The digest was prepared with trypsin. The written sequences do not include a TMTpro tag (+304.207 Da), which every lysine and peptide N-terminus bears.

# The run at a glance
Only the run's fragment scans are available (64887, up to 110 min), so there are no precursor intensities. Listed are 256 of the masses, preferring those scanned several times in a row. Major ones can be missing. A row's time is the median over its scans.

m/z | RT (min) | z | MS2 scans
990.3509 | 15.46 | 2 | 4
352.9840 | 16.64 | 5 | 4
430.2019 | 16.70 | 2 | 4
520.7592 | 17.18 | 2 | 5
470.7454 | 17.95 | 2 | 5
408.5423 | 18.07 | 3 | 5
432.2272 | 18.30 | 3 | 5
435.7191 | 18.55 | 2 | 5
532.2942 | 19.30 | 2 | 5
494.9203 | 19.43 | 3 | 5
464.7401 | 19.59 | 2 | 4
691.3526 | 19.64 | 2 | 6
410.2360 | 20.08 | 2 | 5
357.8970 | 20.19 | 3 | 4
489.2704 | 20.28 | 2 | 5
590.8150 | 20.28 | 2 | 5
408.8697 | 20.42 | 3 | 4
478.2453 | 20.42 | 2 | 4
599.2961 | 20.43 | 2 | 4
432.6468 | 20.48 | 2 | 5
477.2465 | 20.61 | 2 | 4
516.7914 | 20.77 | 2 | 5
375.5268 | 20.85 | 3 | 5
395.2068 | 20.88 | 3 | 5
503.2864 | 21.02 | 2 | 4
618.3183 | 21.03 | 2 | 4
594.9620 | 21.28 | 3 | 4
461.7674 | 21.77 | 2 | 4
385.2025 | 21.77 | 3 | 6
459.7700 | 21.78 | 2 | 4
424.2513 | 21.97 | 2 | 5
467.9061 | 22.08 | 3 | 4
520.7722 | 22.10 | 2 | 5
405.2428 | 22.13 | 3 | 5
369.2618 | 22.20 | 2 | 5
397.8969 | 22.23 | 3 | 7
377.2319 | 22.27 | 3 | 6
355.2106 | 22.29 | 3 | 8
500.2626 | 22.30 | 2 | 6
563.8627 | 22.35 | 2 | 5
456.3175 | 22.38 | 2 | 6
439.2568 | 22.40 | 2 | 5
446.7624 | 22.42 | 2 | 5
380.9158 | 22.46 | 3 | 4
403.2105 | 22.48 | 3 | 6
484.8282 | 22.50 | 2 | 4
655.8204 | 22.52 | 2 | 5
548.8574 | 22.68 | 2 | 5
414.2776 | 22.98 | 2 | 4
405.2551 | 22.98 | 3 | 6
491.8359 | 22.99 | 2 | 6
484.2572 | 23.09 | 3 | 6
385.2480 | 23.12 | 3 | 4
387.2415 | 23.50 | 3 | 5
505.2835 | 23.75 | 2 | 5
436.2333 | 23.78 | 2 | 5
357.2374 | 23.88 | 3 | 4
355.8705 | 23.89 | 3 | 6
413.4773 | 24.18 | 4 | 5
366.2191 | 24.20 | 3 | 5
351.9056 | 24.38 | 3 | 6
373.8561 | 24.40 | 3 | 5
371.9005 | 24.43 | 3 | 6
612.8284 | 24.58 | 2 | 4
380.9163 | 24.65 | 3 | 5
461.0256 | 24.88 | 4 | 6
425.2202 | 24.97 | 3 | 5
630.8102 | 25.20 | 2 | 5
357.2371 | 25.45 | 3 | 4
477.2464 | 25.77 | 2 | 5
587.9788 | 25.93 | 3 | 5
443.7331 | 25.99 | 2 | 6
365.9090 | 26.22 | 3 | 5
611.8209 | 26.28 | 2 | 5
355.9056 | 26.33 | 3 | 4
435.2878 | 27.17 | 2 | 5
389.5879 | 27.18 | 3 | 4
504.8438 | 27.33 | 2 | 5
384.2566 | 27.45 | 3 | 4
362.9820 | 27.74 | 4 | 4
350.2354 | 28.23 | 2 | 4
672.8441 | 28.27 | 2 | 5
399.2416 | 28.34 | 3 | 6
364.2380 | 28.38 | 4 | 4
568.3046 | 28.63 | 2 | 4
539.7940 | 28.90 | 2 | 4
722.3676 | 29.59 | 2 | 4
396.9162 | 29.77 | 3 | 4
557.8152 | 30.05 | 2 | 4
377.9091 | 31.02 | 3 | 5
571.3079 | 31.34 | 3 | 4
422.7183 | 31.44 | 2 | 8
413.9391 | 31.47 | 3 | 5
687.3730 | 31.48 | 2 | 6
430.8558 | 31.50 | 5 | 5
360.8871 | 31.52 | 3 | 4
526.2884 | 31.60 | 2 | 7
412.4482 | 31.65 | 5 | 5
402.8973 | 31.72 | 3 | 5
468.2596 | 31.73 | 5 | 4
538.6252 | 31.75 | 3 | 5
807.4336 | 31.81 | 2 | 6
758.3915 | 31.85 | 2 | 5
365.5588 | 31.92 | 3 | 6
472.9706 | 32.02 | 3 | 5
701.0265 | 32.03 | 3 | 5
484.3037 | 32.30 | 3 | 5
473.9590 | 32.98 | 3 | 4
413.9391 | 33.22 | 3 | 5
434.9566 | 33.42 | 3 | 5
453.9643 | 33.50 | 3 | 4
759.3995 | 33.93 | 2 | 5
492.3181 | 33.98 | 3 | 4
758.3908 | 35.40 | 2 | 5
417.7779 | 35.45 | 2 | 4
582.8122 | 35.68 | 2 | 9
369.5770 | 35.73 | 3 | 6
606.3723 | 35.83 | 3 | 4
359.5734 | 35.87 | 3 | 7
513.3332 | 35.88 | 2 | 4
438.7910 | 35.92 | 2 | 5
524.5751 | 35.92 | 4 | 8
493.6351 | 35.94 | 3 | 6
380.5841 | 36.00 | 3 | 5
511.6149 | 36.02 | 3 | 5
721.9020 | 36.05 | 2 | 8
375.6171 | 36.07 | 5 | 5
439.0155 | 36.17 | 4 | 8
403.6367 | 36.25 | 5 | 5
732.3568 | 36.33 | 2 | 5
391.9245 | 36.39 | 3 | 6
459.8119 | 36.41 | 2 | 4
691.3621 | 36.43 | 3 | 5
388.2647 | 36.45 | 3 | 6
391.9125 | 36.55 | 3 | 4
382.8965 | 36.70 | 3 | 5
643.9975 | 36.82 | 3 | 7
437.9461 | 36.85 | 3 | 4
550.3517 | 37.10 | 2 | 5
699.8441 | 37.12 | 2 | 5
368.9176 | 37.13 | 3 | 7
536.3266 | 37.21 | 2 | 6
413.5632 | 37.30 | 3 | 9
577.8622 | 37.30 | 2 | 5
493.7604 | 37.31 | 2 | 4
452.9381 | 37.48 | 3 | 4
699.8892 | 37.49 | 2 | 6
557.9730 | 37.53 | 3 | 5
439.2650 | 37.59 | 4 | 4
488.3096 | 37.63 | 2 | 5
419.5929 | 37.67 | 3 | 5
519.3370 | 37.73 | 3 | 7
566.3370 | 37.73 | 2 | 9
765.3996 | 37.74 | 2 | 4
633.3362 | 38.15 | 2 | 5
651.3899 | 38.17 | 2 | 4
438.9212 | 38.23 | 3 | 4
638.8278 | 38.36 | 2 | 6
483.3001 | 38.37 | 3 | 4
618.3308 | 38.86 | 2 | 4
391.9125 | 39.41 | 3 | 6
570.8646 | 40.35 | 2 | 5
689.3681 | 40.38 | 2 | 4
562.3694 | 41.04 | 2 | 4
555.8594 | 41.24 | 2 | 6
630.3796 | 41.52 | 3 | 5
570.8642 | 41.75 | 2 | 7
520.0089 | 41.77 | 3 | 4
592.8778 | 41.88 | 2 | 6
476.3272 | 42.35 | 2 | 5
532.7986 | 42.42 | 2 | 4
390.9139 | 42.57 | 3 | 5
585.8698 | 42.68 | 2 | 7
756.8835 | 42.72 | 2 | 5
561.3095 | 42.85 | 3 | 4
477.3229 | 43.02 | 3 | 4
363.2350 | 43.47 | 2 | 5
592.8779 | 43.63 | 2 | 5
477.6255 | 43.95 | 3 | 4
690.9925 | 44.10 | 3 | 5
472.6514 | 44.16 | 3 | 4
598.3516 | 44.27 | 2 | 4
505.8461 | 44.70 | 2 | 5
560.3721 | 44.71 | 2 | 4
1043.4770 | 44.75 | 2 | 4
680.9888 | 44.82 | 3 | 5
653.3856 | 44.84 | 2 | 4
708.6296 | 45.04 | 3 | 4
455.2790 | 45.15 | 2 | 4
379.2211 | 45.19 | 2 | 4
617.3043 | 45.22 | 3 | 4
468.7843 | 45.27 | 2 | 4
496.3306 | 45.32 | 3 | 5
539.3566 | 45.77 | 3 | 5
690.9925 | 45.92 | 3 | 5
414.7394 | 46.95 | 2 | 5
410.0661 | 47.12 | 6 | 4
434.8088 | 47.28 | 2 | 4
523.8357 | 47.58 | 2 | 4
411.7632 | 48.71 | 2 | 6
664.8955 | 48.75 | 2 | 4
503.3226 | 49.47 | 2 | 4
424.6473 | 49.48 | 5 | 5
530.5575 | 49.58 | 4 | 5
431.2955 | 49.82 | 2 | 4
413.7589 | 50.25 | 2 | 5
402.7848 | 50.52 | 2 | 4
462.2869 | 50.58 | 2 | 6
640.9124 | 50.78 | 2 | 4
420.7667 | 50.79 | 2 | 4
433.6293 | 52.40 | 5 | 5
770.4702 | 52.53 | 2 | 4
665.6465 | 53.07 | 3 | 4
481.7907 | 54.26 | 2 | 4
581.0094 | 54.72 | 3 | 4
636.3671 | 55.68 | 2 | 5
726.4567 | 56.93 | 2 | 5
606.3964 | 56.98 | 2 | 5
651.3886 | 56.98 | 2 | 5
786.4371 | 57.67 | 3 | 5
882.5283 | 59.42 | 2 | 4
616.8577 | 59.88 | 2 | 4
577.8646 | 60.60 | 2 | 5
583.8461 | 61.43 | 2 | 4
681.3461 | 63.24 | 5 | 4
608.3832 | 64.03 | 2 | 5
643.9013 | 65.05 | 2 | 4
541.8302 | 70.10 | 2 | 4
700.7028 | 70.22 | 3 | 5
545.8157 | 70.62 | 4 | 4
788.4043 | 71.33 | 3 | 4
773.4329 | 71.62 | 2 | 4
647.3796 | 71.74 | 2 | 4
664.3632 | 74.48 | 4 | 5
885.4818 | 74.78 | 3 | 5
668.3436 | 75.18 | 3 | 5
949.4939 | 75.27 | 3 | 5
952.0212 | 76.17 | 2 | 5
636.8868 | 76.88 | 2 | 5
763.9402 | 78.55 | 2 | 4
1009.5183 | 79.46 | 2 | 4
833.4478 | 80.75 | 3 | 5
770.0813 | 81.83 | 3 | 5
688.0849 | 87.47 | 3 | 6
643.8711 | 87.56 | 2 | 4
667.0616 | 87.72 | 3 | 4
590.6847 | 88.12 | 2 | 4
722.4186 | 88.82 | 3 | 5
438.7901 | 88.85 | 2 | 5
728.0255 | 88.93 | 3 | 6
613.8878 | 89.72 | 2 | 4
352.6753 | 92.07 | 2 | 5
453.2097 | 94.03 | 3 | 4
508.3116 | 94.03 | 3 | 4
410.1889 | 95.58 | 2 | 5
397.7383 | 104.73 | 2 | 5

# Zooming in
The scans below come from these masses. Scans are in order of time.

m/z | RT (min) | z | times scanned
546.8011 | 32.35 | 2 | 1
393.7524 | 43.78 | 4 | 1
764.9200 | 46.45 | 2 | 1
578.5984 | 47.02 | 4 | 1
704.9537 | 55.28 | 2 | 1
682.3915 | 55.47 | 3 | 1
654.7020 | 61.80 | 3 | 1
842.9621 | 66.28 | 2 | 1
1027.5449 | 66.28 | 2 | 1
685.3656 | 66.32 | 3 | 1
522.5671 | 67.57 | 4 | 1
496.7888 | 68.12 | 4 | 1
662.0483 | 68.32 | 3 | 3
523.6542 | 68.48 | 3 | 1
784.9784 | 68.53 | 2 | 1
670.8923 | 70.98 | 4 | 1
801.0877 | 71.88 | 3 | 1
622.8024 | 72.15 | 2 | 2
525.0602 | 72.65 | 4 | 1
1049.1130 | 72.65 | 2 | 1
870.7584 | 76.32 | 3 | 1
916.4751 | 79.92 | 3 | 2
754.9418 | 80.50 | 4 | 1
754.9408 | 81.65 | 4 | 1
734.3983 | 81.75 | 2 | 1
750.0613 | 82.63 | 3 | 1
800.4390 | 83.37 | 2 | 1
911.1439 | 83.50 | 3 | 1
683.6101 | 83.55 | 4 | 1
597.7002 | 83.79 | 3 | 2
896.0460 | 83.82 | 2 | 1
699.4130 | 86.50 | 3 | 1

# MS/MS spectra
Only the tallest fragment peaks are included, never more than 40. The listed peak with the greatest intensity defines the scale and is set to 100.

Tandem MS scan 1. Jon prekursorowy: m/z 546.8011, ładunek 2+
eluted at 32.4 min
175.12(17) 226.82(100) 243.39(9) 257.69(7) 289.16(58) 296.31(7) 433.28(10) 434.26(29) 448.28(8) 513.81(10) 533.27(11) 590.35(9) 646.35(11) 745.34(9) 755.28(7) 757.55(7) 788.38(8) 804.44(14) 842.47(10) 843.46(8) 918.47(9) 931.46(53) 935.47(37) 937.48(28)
First choice: unknown

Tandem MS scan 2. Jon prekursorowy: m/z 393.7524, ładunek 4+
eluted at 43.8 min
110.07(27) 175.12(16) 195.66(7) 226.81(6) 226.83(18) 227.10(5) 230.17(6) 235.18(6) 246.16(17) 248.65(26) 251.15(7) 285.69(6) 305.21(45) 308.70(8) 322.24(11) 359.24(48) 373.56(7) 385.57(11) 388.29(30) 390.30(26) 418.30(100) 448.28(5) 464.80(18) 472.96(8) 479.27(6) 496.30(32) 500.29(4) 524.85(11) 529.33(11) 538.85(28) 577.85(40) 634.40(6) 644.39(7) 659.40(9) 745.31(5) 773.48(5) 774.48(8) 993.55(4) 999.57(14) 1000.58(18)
First choice: IPEKHLAR
Estimated confidence: firm, 99%
Interpreted peaks:
* 175.12 = y1
* 246.16 = y2
* 359.24 = y3
* 496.30 = y4
* 248.65 = y4++
* 464.80 = y5++
* 529.33 = y6++
* 577.85 = y7++
* 385.57 = y7+++
* 418.30 = b1
* 644.39 = b3
* 538.85 = b4++
* 479.27 = y4-NH3
* 390.30 = a1
* 227.10 = internal PE
* 251.15 = internal HL
* 659.40 = internal PEK
* 110.07 = H immonium
* 305.21 = tag ion

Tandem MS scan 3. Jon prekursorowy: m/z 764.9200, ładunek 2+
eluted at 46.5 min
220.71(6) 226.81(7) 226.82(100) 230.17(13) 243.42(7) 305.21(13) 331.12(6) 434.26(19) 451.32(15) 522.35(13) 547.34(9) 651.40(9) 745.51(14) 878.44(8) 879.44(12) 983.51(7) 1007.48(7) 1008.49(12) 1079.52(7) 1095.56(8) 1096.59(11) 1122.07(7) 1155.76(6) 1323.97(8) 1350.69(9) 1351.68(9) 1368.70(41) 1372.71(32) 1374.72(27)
First choice: ELTDDEAK
Estimated confidence: firm, 99%
Interpreted peaks:
* 451.32 = y1
* 522.35 = y2
* 651.40 = y3
* 434.26 = b1
* 547.34 = b2
* 878.44 = b5
* 1007.48 = b6
* 305.21 = tag ion

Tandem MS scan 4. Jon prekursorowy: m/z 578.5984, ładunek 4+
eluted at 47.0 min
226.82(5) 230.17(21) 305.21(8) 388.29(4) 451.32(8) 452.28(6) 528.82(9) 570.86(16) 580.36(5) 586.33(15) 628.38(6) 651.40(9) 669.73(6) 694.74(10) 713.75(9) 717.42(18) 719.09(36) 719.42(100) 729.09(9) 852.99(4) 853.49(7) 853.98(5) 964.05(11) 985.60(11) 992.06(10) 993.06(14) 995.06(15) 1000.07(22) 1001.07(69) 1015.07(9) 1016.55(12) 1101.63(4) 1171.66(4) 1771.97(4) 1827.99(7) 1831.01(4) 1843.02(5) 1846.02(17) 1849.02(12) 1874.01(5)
First choice: FKGDDGKAEK
Estimated confidence: good, 90%
Interpreted peaks:
* 451.32 = y1
* 580.36 = y2
* 651.40 = y3
* 570.86 = y5++
* 628.38 = y6++
* 452.28 = b1
* 528.82 = b4++
* 1171.66 = b5
* 586.33 = b5++
* 305.21 = tag ion

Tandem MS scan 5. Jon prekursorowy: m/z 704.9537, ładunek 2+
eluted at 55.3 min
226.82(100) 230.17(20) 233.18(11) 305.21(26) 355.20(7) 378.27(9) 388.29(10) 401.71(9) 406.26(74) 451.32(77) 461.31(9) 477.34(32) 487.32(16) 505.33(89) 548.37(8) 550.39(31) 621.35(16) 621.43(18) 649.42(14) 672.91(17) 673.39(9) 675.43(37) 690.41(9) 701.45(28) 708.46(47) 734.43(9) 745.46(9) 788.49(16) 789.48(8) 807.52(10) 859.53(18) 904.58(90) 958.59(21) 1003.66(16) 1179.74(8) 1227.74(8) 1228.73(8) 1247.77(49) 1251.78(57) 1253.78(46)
First choice: TVPVSAVK
Estimated confidence: firm, 99%
Interpreted peaks:
* 451.32 = y1
* 550.39 = y2
* 621.43 = y3
* 708.46 = y4
* 807.52 = y5
* 904.58 = y6
* 1003.66 = y7
* 406.26 = b1
* 505.33 = b2
* 701.45 = b4
* 788.49 = b5
* 859.53 = b6
* 958.59 = b7
* 487.32 = b2-H2O
* 378.27 = a1
* 477.34 = a2
* 355.20 = internal PVSA
* 305.21 = tag ion

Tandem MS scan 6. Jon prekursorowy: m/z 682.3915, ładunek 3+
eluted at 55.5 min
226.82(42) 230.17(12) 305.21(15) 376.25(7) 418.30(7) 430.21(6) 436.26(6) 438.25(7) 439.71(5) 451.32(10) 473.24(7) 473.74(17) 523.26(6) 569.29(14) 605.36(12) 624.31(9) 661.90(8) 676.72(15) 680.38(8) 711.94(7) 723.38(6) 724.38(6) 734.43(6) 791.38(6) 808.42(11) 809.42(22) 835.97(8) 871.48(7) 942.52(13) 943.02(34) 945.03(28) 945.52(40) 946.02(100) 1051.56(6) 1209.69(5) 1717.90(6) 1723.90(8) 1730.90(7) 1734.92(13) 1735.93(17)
First choice: AGEKNTIVTSFNR
Estimated confidence: good, 90%
Interpreted peaks:
* 523.26 = y4
* 624.31 = y5
* 723.38 = y6
* 1051.56 = y9
* 376.25 = b1
* 605.36 = b6++
* 661.90 = b7++
* 676.72 = parent-NH3+++
* 305.21 = tag ion

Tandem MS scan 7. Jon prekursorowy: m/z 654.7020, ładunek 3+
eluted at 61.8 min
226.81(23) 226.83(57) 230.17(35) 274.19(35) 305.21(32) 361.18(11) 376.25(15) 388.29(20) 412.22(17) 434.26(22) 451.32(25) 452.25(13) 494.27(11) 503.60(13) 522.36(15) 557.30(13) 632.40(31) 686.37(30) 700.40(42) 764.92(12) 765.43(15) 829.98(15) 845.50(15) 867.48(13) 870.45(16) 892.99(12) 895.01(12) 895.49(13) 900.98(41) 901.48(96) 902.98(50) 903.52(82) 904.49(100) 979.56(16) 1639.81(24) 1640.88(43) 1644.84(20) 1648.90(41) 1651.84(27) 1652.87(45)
First choice: ETYTAIWKGER
Estimated confidence: good, 90%
Interpreted peaks:
* 361.18 = y3
* 979.56 = y5
* 764.92 = y10++
* 434.26 = b1
* 870.45 = b5
* 305.21 = tag ion
* 765.43 = y10++ 13C

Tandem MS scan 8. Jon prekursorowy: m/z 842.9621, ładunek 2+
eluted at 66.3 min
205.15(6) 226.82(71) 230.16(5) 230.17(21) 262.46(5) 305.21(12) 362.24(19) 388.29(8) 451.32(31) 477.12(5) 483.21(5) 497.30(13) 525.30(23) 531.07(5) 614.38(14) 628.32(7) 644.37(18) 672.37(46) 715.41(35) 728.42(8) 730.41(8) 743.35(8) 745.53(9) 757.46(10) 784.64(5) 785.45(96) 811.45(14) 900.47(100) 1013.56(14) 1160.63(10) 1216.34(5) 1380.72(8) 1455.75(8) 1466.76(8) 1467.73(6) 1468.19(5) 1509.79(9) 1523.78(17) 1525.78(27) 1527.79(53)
First choice: GYFIN[Deamidated]GNYK
Estimated confidence: good, 95%
Interpreted peaks:
* 451.32 = y1
* 614.38 = y2
* 728.42 = y3
* 1013.56 = y6
* 1160.63 = y7
* 362.24 = b1
* 525.30 = b2
* 672.37 = b3
* 785.45 = b4
* 900.47 = b5
* 497.30 = a2
* 644.37 = a3
* 757.46 = a4
* 305.21 = tag ion

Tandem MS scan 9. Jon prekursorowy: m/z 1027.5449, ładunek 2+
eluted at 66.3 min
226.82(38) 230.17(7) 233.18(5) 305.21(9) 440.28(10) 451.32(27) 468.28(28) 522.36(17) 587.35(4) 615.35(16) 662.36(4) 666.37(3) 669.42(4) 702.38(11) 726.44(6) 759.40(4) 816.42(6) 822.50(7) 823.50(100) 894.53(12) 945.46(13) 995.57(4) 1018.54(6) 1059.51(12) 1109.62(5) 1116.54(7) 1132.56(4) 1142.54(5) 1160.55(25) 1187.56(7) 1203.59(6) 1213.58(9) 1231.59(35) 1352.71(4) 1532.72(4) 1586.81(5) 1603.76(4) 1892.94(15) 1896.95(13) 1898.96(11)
First choice: YFSGGENTAPGFAK
Estimated confidence: firm, 99%
Interpreted peaks:
* 451.32 = y1
* 522.36 = y2
* 669.42 = y3
* 726.44 = y4
* 823.50 = y5
* 894.53 = y6
* 995.57 = y7
* 1109.62 = y8
* 1352.71 = y11
* 1586.81 = y13
* 468.28 = b1
* 615.35 = b2
* 702.38 = b3
* 759.40 = b4
* 816.42 = b5
* 945.46 = b6
* 1059.51 = b7
* 1160.55 = b8
* 1231.59 = b9
* 1532.72 = b12
* 1603.76 = b13
* 1142.54 = b8-H2O
* 1213.58 = b9-H2O
* 440.28 = a1
* 587.35 = a2
* 1132.56 = a8
* 1203.59 = a9
* 1018.54 = parent-H2O++
* 305.21 = tag ion

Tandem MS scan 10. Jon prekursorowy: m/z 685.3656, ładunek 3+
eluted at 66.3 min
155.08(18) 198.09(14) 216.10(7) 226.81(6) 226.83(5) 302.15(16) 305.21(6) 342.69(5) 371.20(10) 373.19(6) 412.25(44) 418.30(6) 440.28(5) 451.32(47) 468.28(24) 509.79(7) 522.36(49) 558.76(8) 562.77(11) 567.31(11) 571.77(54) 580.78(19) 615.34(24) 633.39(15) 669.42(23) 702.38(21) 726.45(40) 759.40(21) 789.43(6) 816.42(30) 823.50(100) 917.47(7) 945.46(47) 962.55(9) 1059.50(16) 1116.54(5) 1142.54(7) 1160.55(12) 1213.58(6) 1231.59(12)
The same neutral mass as scan 9, at another charge and at about the same time. The peaks in common include scan 9's b7, b8, b9, y1, y2, y3, y4 and y5.
First choice: YFSGGENTAPGFAK
Estimated confidence: firm, 99%
Interpreted peaks:
* 451.32 = y1
* 522.36 = y2
* 669.42 = y3
* 726.45 = y4
* 823.50 = y5
* 412.25 = y5++
* 468.28 = b1
* 615.34 = b2
* 702.38 = b3
* 759.40 = b4
* 816.42 = b5
* 945.46 = b6
* 1059.50 = b7
* 1160.55 = b8
* 1231.59 = b9
* 1142.54 = b8-H2O
* 1213.58 = b9-H2O
* 440.28 = a1
* 917.47 = a6
* 155.08 = internal PG
* 198.09 = internal NT-H2O
* 216.10 = internal NT
* 302.15 = internal PGF
* 373.19 = internal APGF
* 305.21 = tag ion

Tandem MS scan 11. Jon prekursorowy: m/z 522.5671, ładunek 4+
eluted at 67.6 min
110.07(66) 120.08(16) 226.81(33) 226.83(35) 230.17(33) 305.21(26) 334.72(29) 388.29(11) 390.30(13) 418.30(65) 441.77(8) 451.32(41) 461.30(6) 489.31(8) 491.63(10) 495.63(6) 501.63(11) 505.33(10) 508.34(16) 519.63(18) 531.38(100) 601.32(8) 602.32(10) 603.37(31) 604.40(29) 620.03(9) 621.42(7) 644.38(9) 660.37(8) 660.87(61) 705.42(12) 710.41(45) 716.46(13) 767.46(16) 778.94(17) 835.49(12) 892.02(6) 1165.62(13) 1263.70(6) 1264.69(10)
First choice: IIHVDIDRAELGK
Estimated confidence: firm, 99%
Interpreted peaks:
* 451.32 = y1
* 508.34 = y2
* 621.42 = y3
* 489.31 = y6++
* 660.87 = y9++
* 710.41 = y10++
* 778.94 = y11++
* 519.63 = y11+++
* 835.49 = y12++
* 418.30 = b1
* 531.38 = b2
* 334.72 = b3++
* 441.77 = b5++
* 604.40 = y3-NH3
* 390.30 = a1
* 110.07 = H immonium
* 305.21 = tag ion

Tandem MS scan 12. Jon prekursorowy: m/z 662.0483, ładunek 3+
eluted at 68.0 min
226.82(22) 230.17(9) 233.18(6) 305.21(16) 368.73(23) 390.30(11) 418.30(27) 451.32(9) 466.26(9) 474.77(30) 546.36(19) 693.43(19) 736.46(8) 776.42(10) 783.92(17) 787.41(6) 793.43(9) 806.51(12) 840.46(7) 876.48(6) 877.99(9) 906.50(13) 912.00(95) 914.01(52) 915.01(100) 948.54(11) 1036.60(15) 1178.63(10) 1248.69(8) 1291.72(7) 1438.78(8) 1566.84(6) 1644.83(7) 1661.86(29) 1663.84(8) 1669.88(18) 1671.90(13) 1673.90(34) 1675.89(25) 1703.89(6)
First choice: IQFLTEPDREK
Estimated confidence: firm, 99%
Interpreted peaks:
* 451.32 = y1
* 736.46 = y3
* 368.73 = y3++
* 948.54 = y5
* 474.77 = y5++
* 1178.63 = y7
* 1291.72 = y8
* 1438.78 = y9
* 1566.84 = y10
* 783.92 = y10++
* 418.30 = b1
* 546.36 = b2
* 693.43 = b3
* 806.51 = b4
* 1036.60 = b6
* 1248.69 = b8
* 466.26 = y5-NH3++
* 390.30 = a1
* 305.21 = tag ion

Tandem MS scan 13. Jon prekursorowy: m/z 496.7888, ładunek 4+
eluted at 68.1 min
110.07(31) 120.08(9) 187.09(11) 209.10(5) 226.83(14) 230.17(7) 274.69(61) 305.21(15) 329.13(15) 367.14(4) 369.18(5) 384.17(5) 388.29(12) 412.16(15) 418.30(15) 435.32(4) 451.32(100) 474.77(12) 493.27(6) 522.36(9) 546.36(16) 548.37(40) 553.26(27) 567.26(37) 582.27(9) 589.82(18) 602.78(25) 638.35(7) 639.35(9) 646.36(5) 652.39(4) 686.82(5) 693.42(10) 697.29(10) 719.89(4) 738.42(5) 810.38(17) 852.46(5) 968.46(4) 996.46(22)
The same neutral mass as scan 12, at another charge and at about the same time. The peaks in common include that scan's b1, b2, b3, y1 and y5++.
First choice: IQFLTEPDREK
Estimated confidence: firm, 99%
Interpreted peaks:
* 451.32 = y1
* 474.77 = y5++
* 589.82 = y7++
* 646.36 = y8++
* 719.89 = y9++
* 418.30 = b1
* 546.36 = b2
* 693.42 = b3
* 120.08 = F immonium
* 305.21 = tag ion

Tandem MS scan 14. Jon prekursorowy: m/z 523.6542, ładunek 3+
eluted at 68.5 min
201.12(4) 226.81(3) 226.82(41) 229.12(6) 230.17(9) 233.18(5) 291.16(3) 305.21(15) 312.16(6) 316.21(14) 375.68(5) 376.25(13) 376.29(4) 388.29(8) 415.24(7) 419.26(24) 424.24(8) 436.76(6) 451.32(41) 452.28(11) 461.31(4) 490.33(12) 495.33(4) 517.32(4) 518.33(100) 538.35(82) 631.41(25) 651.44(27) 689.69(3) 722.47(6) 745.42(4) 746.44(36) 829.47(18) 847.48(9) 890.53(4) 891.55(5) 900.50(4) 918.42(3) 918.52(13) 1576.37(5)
First choice: NVIDTALSK
Estimated confidence: firm, 99%
Interpreted peaks:
* 451.32 = y1
* 538.35 = y2
* 651.44 = y3
* 722.47 = y4
* 419.26 = b1
* 518.33 = b2
* 631.41 = b3
* 746.44 = b4
* 847.48 = b5
* 918.52 = b6
* 829.47 = b5-H2O
* 900.50 = b6-H2O
* 490.33 = a2
* 890.53 = a6
* 201.12 = internal LS
* 229.12 = internal ID
* 305.21 = tag ion

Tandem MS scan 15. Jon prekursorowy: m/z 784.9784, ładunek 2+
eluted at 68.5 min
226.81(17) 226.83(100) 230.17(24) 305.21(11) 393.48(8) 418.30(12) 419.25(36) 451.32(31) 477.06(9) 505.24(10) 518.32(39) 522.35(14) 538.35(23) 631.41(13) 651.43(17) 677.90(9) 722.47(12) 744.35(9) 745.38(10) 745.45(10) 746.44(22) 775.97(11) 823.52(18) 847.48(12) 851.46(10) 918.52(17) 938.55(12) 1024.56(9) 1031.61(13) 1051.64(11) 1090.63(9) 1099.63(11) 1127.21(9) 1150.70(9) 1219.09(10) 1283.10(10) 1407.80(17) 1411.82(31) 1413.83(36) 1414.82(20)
Same neutral mass as scan 14, in a different charge state and at about the same time. Recurring here: scan 14's b3, b4, b5, b6, y1, y2, y3 and y4.
First choice: NVIDTALSK
Estimated confidence: firm, 99%
Interpreted peaks:
* 451.32 = y1
* 538.35 = y2
* 651.43 = y3
* 722.47 = y4
* 823.52 = y5
* 938.55 = y6
* 1051.64 = y7
* 1150.70 = y8
* 419.25 = b1
* 518.32 = b2
* 631.41 = b3
* 746.44 = b4
* 847.48 = b5
* 918.52 = b6
* 1031.61 = b7
* 775.97 = parent-H2O++
* 305.21 = tag ion

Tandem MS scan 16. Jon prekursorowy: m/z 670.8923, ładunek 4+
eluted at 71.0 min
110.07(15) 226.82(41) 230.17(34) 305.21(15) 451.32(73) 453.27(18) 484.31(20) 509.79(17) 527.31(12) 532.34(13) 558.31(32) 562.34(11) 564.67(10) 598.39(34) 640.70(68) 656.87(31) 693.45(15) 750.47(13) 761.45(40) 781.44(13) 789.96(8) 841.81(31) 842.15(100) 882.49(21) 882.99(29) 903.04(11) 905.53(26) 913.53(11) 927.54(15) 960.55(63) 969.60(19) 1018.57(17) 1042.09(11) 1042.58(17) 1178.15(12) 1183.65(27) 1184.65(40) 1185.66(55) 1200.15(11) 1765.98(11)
First choice: TKEPTRQELLDYFK
Estimated confidence: firm, 99%
Interpreted peaks:
* 451.32 = y1
* 598.39 = y2
* 761.45 = y3
* 484.31 = b3++
* 789.96 = b8++
* 564.67 = b9+++
* 903.04 = b10++
* 960.55 = b11++
* 640.70 = b11+++
* 1042.09 = b12++
* 781.44 = b8-NH3++
* 305.21 = tag ion
* 1042.58 = b12++ 13C

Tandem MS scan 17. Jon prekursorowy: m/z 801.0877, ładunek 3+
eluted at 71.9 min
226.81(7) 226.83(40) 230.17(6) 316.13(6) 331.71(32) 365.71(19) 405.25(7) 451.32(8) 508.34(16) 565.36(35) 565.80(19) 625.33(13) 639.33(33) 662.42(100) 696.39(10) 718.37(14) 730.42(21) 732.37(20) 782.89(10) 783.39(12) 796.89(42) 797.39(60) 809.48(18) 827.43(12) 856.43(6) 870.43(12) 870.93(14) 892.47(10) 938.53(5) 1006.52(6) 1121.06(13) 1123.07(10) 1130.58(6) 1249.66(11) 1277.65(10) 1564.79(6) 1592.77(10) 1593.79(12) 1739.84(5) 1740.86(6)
First choice: RGPDQSGAGFWEFPGGK
Estimated confidence: firm, 99%
Interpreted peaks:
* 451.32 = y1
* 508.34 = y2
* 565.36 = y3
* 662.42 = y4
* 331.71 = y4++
* 809.48 = y5
* 405.25 = y5++
* 938.53 = y6
* 730.42 = b4
* 365.71 = b4++
* 1130.58 = b9
* 565.80 = b9++
* 1277.65 = b10
* 639.33 = b10++
* 732.37 = b11++
* 1592.77 = b12
* 796.89 = b12++
* 1739.84 = b13
* 870.43 = b13++
* 1249.66 = a10
* 316.13 = internal WE
* 797.39 = b12++ 13C
* 870.93 = b13++ 13C
* 1593.79 = b12 13C
Looks chimeric with: VEYMLQSQINPQLAGHGGR, charge 3, m/z 801.42; its peaks: b3 696.39, b4 827.43, y9 892.47, y10 1006.52

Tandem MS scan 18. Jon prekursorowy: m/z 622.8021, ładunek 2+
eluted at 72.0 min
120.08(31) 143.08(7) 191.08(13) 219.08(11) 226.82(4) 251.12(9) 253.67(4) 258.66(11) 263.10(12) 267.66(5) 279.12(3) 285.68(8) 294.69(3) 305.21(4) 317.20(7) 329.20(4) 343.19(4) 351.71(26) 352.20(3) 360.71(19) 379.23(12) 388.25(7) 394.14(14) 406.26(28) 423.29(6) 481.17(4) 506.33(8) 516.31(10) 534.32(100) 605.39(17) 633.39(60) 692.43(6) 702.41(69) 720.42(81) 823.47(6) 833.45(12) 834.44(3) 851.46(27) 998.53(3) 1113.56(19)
First choice: no confident match

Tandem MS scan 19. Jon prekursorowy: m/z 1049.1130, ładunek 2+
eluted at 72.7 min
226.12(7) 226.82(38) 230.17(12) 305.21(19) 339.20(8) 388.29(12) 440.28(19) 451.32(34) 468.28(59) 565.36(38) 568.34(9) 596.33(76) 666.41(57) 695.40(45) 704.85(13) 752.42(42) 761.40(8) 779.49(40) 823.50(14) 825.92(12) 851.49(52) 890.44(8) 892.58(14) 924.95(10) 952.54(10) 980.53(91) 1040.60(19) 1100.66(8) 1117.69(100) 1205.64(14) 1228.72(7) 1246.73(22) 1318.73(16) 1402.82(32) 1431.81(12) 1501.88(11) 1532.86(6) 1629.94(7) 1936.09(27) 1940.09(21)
First choice: YQVGVEPQLLTNK
Estimated confidence: firm, 99%
Interpreted peaks:
* 451.32 = y1
* 565.36 = y2
* 666.41 = y3
* 779.49 = y4
* 892.58 = y5
* 1117.69 = y7
* 1246.73 = y8
* 1402.82 = y10
* 1501.88 = y11
* 1629.94 = y12
* 468.28 = b1
* 596.33 = b2
* 695.40 = b3
* 752.42 = b4
* 851.49 = b5
* 980.53 = b6
* 1205.64 = b8
* 1318.73 = b9
* 1431.81 = b10
* 1532.86 = b11
* 1100.66 = y7-NH3
* 1228.72 = y8-H2O
* 440.28 = a1
* 568.34 = a2
* 823.50 = a5
* 952.54 = a6
* 1040.60 = parent-NH3++
* 226.12 = internal PQ
* 339.20 = internal PQL
* 305.21 = tag ion

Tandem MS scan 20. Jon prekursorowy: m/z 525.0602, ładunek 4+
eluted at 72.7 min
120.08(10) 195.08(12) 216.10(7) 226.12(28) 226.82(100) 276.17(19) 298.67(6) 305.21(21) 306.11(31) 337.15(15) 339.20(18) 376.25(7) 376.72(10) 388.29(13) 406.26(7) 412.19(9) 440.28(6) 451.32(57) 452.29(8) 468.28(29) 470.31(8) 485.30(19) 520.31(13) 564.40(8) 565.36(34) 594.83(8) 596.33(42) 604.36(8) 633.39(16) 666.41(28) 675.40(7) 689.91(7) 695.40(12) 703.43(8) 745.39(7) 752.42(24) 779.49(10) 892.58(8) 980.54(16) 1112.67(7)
Same neutral mass as scan 19, at another charge and at about the same time. Shared peaks include that scan's b3, b4, b6, y1, y2, y3, y4 and y5.
First choice: YQVGVEPQLLTNK
Estimated confidence: firm, 99%
Interpreted peaks:
* 451.32 = y1
* 565.36 = y2
* 666.41 = y3
* 779.49 = y4
* 892.58 = y5
* 468.28 = b1
* 596.33 = b2
* 695.40 = b3
* 752.42 = b4
* 980.54 = b6
* 440.28 = a1
* 339.20 = internal PQL
* 452.29 = internal PQLL
* 305.21 = tag ion

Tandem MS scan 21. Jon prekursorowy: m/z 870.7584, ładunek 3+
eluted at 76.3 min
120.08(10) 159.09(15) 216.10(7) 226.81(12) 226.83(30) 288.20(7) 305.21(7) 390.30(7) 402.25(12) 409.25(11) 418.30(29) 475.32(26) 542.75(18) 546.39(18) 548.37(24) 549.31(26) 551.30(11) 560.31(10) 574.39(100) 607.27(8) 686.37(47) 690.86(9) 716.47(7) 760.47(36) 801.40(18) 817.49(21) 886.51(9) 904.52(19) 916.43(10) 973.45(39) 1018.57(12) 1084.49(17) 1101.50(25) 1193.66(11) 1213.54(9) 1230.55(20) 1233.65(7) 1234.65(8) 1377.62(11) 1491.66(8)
First choice: LGVWGSNTNFEQGDDHFNLR
Estimated confidence: firm, 99%
Interpreted peaks:
* 288.20 = y2
* 402.25 = y3
* 549.31 = y4
* 686.37 = y5
* 801.40 = y6
* 916.43 = y7
* 973.45 = y8
* 1101.50 = y9
* 1230.55 = y10
* 1377.62 = y11
* 1491.66 = y12
* 418.30 = b1
* 475.32 = b2
* 574.39 = b3
* 760.47 = b4
* 817.49 = b5
* 904.52 = b6
* 1018.57 = b7
* 1233.65 = b9
* 1084.49 = y9-NH3
* 542.75 = y9-NH3++
* 886.51 = b6-H2O
* 390.30 = a1
* 546.39 = a3
* 216.10 = internal NT
* 120.08 = F immonium
* 159.09 = W immonium
* 305.21 = tag ion
* 1234.65 = b9 13C

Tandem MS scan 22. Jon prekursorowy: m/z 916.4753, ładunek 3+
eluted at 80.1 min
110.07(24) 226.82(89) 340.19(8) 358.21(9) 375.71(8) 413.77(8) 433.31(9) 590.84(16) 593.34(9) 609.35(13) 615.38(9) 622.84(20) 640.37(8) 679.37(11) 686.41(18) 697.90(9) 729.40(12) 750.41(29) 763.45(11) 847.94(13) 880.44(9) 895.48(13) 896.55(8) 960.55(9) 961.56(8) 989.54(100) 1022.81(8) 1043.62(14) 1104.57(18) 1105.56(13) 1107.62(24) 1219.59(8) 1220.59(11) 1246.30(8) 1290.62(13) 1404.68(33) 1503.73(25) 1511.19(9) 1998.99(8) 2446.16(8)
First choice: M[Oxidation]VQAPIFHVNADDPEAVAFVTR
Estimated confidence: firm, 99%
Interpreted peaks:
* 593.34 = y5
* 763.45 = y7
* 989.54 = y9
* 1104.57 = y10
* 1219.59 = y11
* 1290.62 = y12
* 1404.68 = y13
* 1503.73 = y14
* 679.37 = b3
* 750.41 = b4
* 960.55 = b6
* 1107.62 = b7
* 622.84 = b8++
* 729.40 = b10++
* 358.21 = y3-NH3
* 615.38 = b3-CH4SO
* 686.41 = b4-CH4SO
* 896.55 = b6-CH4SO
* 1043.62 = b7-CH4SO
* 110.07 = H immonium
* 1220.59 = y11 13C

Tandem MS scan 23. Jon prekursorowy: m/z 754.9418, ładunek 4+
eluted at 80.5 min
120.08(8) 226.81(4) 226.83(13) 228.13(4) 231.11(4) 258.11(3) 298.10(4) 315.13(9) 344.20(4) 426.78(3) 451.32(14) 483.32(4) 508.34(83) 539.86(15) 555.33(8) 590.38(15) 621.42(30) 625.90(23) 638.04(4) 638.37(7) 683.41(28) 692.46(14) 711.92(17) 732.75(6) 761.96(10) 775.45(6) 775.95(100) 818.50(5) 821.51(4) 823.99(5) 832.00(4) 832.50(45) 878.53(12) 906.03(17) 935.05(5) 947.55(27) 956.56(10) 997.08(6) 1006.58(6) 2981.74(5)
First choice: KDLLTAN[Deamidated]GQIFTVQGEAIGK
Estimated confidence: firm, 99%
Interpreted peaks:
* 451.32 = y1
* 508.34 = y2
* 621.42 = y3
* 692.46 = y4
* 821.51 = y5
* 878.53 = y6
* 1006.58 = y7
* 426.78 = b2++
* 483.32 = b3++
* 539.86 = b4++
* 590.38 = b5++
* 625.90 = b6++
* 683.41 = b7++
* 711.92 = b8++
* 775.95 = b9++
* 832.50 = b10++
* 906.03 = b11++
* 956.56 = b12++
* 823.99 = b10-NH3++
* 947.55 = b12-H2O++
* 997.08 = b13-H2O++
* 228.13 = internal VQ
* 258.11 = internal GEA
* 315.13 = internal QGE
* 120.08 = F immonium

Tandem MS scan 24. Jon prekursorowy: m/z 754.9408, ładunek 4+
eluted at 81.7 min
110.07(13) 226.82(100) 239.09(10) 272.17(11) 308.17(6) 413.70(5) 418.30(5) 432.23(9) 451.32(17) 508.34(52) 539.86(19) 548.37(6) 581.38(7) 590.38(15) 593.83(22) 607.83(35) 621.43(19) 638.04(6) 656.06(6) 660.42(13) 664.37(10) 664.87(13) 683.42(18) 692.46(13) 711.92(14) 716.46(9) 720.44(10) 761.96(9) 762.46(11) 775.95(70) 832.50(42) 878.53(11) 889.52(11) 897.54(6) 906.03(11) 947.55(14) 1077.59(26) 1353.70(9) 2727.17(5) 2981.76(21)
The same precursor as scan 23. Recurring here: scan 23's b9++, b10++, b11++, y1, y2, y3, y4 and y6.
First choice: KDLLTAN[Deamidated]GQIFTVQGEAIGK
Estimated confidence: good, 95%
Interpreted peaks:
* 451.32 = y1
* 508.34 = y2
* 621.43 = y3
* 692.46 = y4
* 878.53 = y6
* 539.86 = b4++
* 590.38 = b5++
* 683.42 = b7++
* 711.92 = b8++
* 775.95 = b9++
* 832.50 = b10++
* 906.03 = b11++
* 581.38 = b5-H2O++
* 947.55 = b12-H2O++

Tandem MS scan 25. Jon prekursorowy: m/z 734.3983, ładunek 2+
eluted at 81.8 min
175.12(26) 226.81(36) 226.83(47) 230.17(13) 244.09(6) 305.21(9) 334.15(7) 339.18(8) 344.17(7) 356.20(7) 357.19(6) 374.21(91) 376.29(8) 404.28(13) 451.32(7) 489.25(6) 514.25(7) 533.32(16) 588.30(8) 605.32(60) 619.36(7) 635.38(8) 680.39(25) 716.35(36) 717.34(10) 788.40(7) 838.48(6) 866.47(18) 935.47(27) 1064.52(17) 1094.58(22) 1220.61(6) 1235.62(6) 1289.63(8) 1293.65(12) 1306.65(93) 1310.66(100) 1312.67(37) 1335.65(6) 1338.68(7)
First choice: VEFWLDQAR
Estimated confidence: firm, 99%
Interpreted peaks:
* 175.12 = y1
* 374.21 = y3
* 489.25 = y4
* 788.40 = y6
* 935.47 = y7
* 1064.52 = y8
* 404.28 = b1
* 533.32 = b2
* 680.39 = b3
* 866.47 = b4
* 1094.58 = b6
* 356.20 = y3-H2O
* 357.19 = y3-NH3
* 376.29 = a1
* 305.21 = tag ion

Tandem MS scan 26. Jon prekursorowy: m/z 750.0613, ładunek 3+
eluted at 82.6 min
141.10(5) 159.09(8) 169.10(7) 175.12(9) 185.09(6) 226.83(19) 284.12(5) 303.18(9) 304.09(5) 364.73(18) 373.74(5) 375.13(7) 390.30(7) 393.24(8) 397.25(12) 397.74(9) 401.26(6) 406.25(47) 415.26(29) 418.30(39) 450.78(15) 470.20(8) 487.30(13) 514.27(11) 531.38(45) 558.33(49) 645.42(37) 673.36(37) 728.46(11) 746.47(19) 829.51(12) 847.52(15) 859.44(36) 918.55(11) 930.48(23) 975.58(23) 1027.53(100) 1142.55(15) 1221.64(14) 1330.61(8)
First choice: LLNTTAGMDPAWDAAIQR
Estimated confidence: firm, 99%
Interpreted peaks:
* 175.12 = y1
* 303.18 = y2
* 487.30 = y4
* 558.33 = y5
* 673.36 = y6
* 859.44 = y7
* 930.48 = y8
* 1027.53 = y9
* 514.27 = y9++
* 1142.55 = y10
* 1330.61 = y12
* 418.30 = b1
* 531.38 = b2
* 645.42 = b3
* 746.47 = b4
* 847.52 = b5
* 918.55 = b6
* 975.58 = b7
* 1221.64 = b9
* 728.46 = b4-H2O
* 829.51 = b5-H2O
* 390.30 = a1
* 141.10 = internal PA-CO
* 169.10 = internal PA
* 284.12 = internal DPA
* 304.09 = internal GMD
* 375.13 = internal AGMD
* 470.20 = internal DPAW
* 159.09 = W immonium

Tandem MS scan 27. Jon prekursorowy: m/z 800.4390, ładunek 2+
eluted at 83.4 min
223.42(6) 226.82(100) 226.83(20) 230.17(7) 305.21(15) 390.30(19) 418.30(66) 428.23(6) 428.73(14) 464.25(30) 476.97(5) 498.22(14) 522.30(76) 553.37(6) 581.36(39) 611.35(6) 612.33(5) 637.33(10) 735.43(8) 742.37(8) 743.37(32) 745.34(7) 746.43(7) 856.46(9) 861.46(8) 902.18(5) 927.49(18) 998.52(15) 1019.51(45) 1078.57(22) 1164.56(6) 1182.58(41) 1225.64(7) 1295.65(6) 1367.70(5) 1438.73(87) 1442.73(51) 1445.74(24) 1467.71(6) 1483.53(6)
First choice: IYPGVEDFLSR
Estimated confidence: firm, 99%
Interpreted peaks:
* 522.30 = y4
* 637.33 = y5
* 1019.51 = y9
* 1182.58 = y10
* 418.30 = b1
* 581.36 = b2
* 735.43 = b4
* 1078.57 = b7
* 1225.64 = b8
* 1164.56 = y10-H2O
* 390.30 = a1
* 553.37 = a2
* 498.22 = internal PGVED
* 305.21 = tag ion

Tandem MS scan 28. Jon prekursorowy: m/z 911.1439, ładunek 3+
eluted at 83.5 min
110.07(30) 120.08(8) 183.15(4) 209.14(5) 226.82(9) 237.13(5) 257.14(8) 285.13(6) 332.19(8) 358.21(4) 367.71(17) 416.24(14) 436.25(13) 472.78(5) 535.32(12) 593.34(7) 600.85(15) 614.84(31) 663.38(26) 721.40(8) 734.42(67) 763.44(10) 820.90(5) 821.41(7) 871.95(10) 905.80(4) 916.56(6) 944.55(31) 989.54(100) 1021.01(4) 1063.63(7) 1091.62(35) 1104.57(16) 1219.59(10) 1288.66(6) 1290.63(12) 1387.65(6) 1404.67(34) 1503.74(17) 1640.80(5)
Against scan 22, the neutral mass is about 15.99 Da lighter. The peaks in common include that scan's y5, y7, y9, y10, y11, y12, y13 and y14. Moved by the same mass, divided by the ion's charge: that scan's b3 to 663.38, b4 to 734.42, b6 to 944.55, b7 to 1091.62, b8++ to 614.84.
First choice: MVQAPIFHVNADDPEAVAFVTR
Estimated confidence: firm, 99%
Interpreted peaks:
* 593.34 = y5
* 763.44 = y7
* 989.54 = y9
* 1104.57 = y10
* 1219.59 = y11
* 1290.63 = y12
* 1404.67 = y13
* 1503.74 = y14
* 1640.80 = y15
* 820.90 = y15++
* 436.25 = b1
* 535.32 = b2
* 663.38 = b3
* 734.42 = b4
* 944.55 = b6
* 1091.62 = b7
* 614.84 = b8++
* 721.40 = b10++
* 871.95 = b13++
* 358.21 = y3-NH3
* 1387.65 = y13-NH3
* 916.56 = a6
* 1063.63 = a7
* 209.14 = internal HV-CO
* 237.13 = internal HV
* 257.14 = internal FH-CO
* 285.13 = internal FH
* 110.07 = H immonium
* 120.08 = F immonium
* 821.41 = y15++ 13C

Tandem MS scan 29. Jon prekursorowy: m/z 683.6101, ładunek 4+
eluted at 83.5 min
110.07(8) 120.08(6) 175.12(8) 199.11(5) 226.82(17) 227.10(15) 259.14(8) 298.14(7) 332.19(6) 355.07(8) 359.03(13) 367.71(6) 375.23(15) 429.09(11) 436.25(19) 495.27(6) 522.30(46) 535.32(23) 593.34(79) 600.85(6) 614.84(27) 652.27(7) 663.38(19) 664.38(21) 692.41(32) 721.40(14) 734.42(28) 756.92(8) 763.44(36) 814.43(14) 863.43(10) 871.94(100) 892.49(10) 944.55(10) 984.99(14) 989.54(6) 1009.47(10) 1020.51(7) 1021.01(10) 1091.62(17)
The same neutral mass as scan 28, at another charge and at about the same time. The peaks in common include scan 28's b6, b7, b8++, b10++, b13++, y5, y7 and y9.
First choice: MVQAPIFHVNADDPEAVAFVTR
Estimated confidence: firm, 99%
Interpreted peaks:
* 175.12 = y1
* 375.23 = y3
* 522.30 = y4
* 593.34 = y5
* 692.41 = y6
* 763.44 = y7
* 892.49 = y8
* 989.54 = y9
* 495.27 = y9++
* 436.25 = b1
* 535.32 = b2
* 663.38 = b3
* 734.42 = b4
* 944.55 = b6
* 1091.62 = b7
* 614.84 = b8++
* 664.38 = b9++
* 721.40 = b10++
* 756.92 = b11++
* 814.43 = b12++
* 871.94 = b13++
* 984.99 = b15++
* 1020.51 = b16++
* 259.14 = y2-NH3
* 863.43 = b13-NH3++
* 199.11 = internal PE-CO
* 227.10 = internal PE
* 298.14 = internal PEA
* 110.07 = H immonium
* 120.08 = F immonium
* 1021.01 = b16++ 13C

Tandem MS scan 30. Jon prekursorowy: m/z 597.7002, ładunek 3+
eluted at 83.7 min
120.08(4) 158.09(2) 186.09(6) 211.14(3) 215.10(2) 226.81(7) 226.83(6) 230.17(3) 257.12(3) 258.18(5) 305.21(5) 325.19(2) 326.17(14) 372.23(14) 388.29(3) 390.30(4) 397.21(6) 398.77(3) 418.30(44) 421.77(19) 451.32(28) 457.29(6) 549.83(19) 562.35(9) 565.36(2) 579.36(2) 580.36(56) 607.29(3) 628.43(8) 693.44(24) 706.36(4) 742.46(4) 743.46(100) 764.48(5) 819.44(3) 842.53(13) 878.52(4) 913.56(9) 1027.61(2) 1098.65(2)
First choice: LPLDVANAIEK
Estimated confidence: firm, 99%
Interpreted peaks:
* 451.32 = y1
* 580.36 = y2
* 693.44 = y3
* 764.48 = y4
* 878.52 = y5
* 418.30 = b1
* 628.43 = b3
* 743.46 = b4
* 842.53 = b5
* 913.56 = b6
* 1027.61 = b7
* 1098.65 = b8
* 562.35 = y2-H2O
* 390.30 = a1
* 158.09 = internal AN-CO
* 186.09 = internal AN
* 211.14 = internal PL
* 215.10 = internal DV
* 257.12 = internal ANA
* 326.17 = internal PLD
* 305.21 = tag ion

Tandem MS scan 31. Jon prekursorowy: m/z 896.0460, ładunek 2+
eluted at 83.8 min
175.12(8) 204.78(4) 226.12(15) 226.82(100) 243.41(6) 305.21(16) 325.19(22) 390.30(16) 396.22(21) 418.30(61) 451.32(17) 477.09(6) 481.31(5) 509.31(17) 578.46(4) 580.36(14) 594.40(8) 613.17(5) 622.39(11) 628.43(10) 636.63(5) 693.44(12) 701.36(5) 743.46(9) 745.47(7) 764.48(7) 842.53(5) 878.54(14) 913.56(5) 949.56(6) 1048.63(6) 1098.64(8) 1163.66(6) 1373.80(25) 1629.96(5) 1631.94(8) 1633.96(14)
The same neutral mass as scan 30, in a different charge state and at about the same time. Recurring here: that scan's b4, b5, b6, b8, y1, y2, y3 and y4.
First choice: LPLDVANAIEK
Estimated confidence: firm, 99%
Interpreted peaks:
* 451.32 = y1
* 580.36 = y2
* 693.44 = y3
* 764.48 = y4
* 949.56 = y6
* 1048.63 = y7
* 1163.66 = y8
* 1373.80 = y10
* 418.30 = b1
* 628.43 = b3
* 743.46 = b4
* 842.53 = b5
* 913.56 = b6
* 1098.64 = b8
* 390.30 = a1
* 305.21 = tag ion

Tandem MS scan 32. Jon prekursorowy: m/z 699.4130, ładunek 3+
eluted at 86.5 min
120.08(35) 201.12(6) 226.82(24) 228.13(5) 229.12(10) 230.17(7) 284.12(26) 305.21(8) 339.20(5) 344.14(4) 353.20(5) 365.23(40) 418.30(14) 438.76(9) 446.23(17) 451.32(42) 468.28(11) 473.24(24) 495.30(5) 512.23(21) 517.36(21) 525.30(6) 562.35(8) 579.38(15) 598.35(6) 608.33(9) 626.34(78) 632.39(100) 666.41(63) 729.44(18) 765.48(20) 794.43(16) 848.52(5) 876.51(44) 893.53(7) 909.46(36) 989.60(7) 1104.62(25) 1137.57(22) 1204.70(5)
First choice: LVDPFLDVQVSQK
Estimated confidence: firm, 99%
Interpreted peaks:
* 451.32 = y1
* 579.38 = y2
* 666.41 = y3
* 765.48 = y4
* 893.53 = y5
* 418.30 = b1
* 517.36 = b2
* 632.39 = b3
* 729.44 = b4
* 876.51 = b5
* 989.60 = b6
* 1104.62 = b7
* 562.35 = y2-NH3
* 438.76 = y5-NH3++
* 848.52 = a5
* 201.12 = internal LD-CO
* 228.13 = internal VQ
* 229.12 = internal LD
* 473.24 = internal DPFL
* 120.08 = F immonium
* 305.21 = tag ion

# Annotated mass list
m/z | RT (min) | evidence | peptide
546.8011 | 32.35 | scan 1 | unlabelled
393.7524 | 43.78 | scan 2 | IPEKHLAR
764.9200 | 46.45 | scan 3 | ELTDDEAK
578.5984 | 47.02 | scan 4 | FKGDDGKAEK
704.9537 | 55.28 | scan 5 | TVPVSAVK
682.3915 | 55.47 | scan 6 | AGEKNTIVTSFNR
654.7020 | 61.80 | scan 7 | ETYTAIWKGER
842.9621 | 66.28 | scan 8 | GYFIN[Deamidated]GNYK
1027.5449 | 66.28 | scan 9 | YFSGGENTAPGFAK
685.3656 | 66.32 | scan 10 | YFSGGENTAPGFAK
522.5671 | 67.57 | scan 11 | IIHVDIDRAELGK
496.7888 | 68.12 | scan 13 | IQFLTEPDREK
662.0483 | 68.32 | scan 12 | IQFLTEPDREK
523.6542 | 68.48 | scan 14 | NVIDTALSK
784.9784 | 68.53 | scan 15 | NVIDTALSK
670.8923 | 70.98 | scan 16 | TKEPTRQELLDYFK
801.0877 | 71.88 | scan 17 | RGPDQSGAGFWEFPGGK
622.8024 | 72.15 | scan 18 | unlabelled
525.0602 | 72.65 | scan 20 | YQVGVEPQLLTNK
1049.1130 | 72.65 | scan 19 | YQVGVEPQLLTNK
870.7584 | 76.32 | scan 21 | LGVWGSNTNFEQGDDHFNLR
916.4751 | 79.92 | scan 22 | M[Oxidation]VQAPIFHVNADDPEAVAFVTR
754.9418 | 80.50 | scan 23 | KDLLTAN[Deamidated]GQIFTVQGEAIGK
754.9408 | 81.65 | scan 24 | KDLLTAN[Deamidated]GQIFTVQGEAIGK
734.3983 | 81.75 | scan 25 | VEFWLDQAR
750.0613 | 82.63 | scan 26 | LLNTTAGMDPAWDAAIQR
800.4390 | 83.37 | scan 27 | IYPGVEDFLSR
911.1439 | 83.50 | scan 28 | MVQAPIFHVNADDPEAVAFVTR
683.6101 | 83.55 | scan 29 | MVQAPIFHVNADDPEAVAFVTR
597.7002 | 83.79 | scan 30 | LPLDVANAIEK
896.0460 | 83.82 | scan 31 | LPLDVANAIEK
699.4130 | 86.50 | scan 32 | LVDPFLDVQVSQK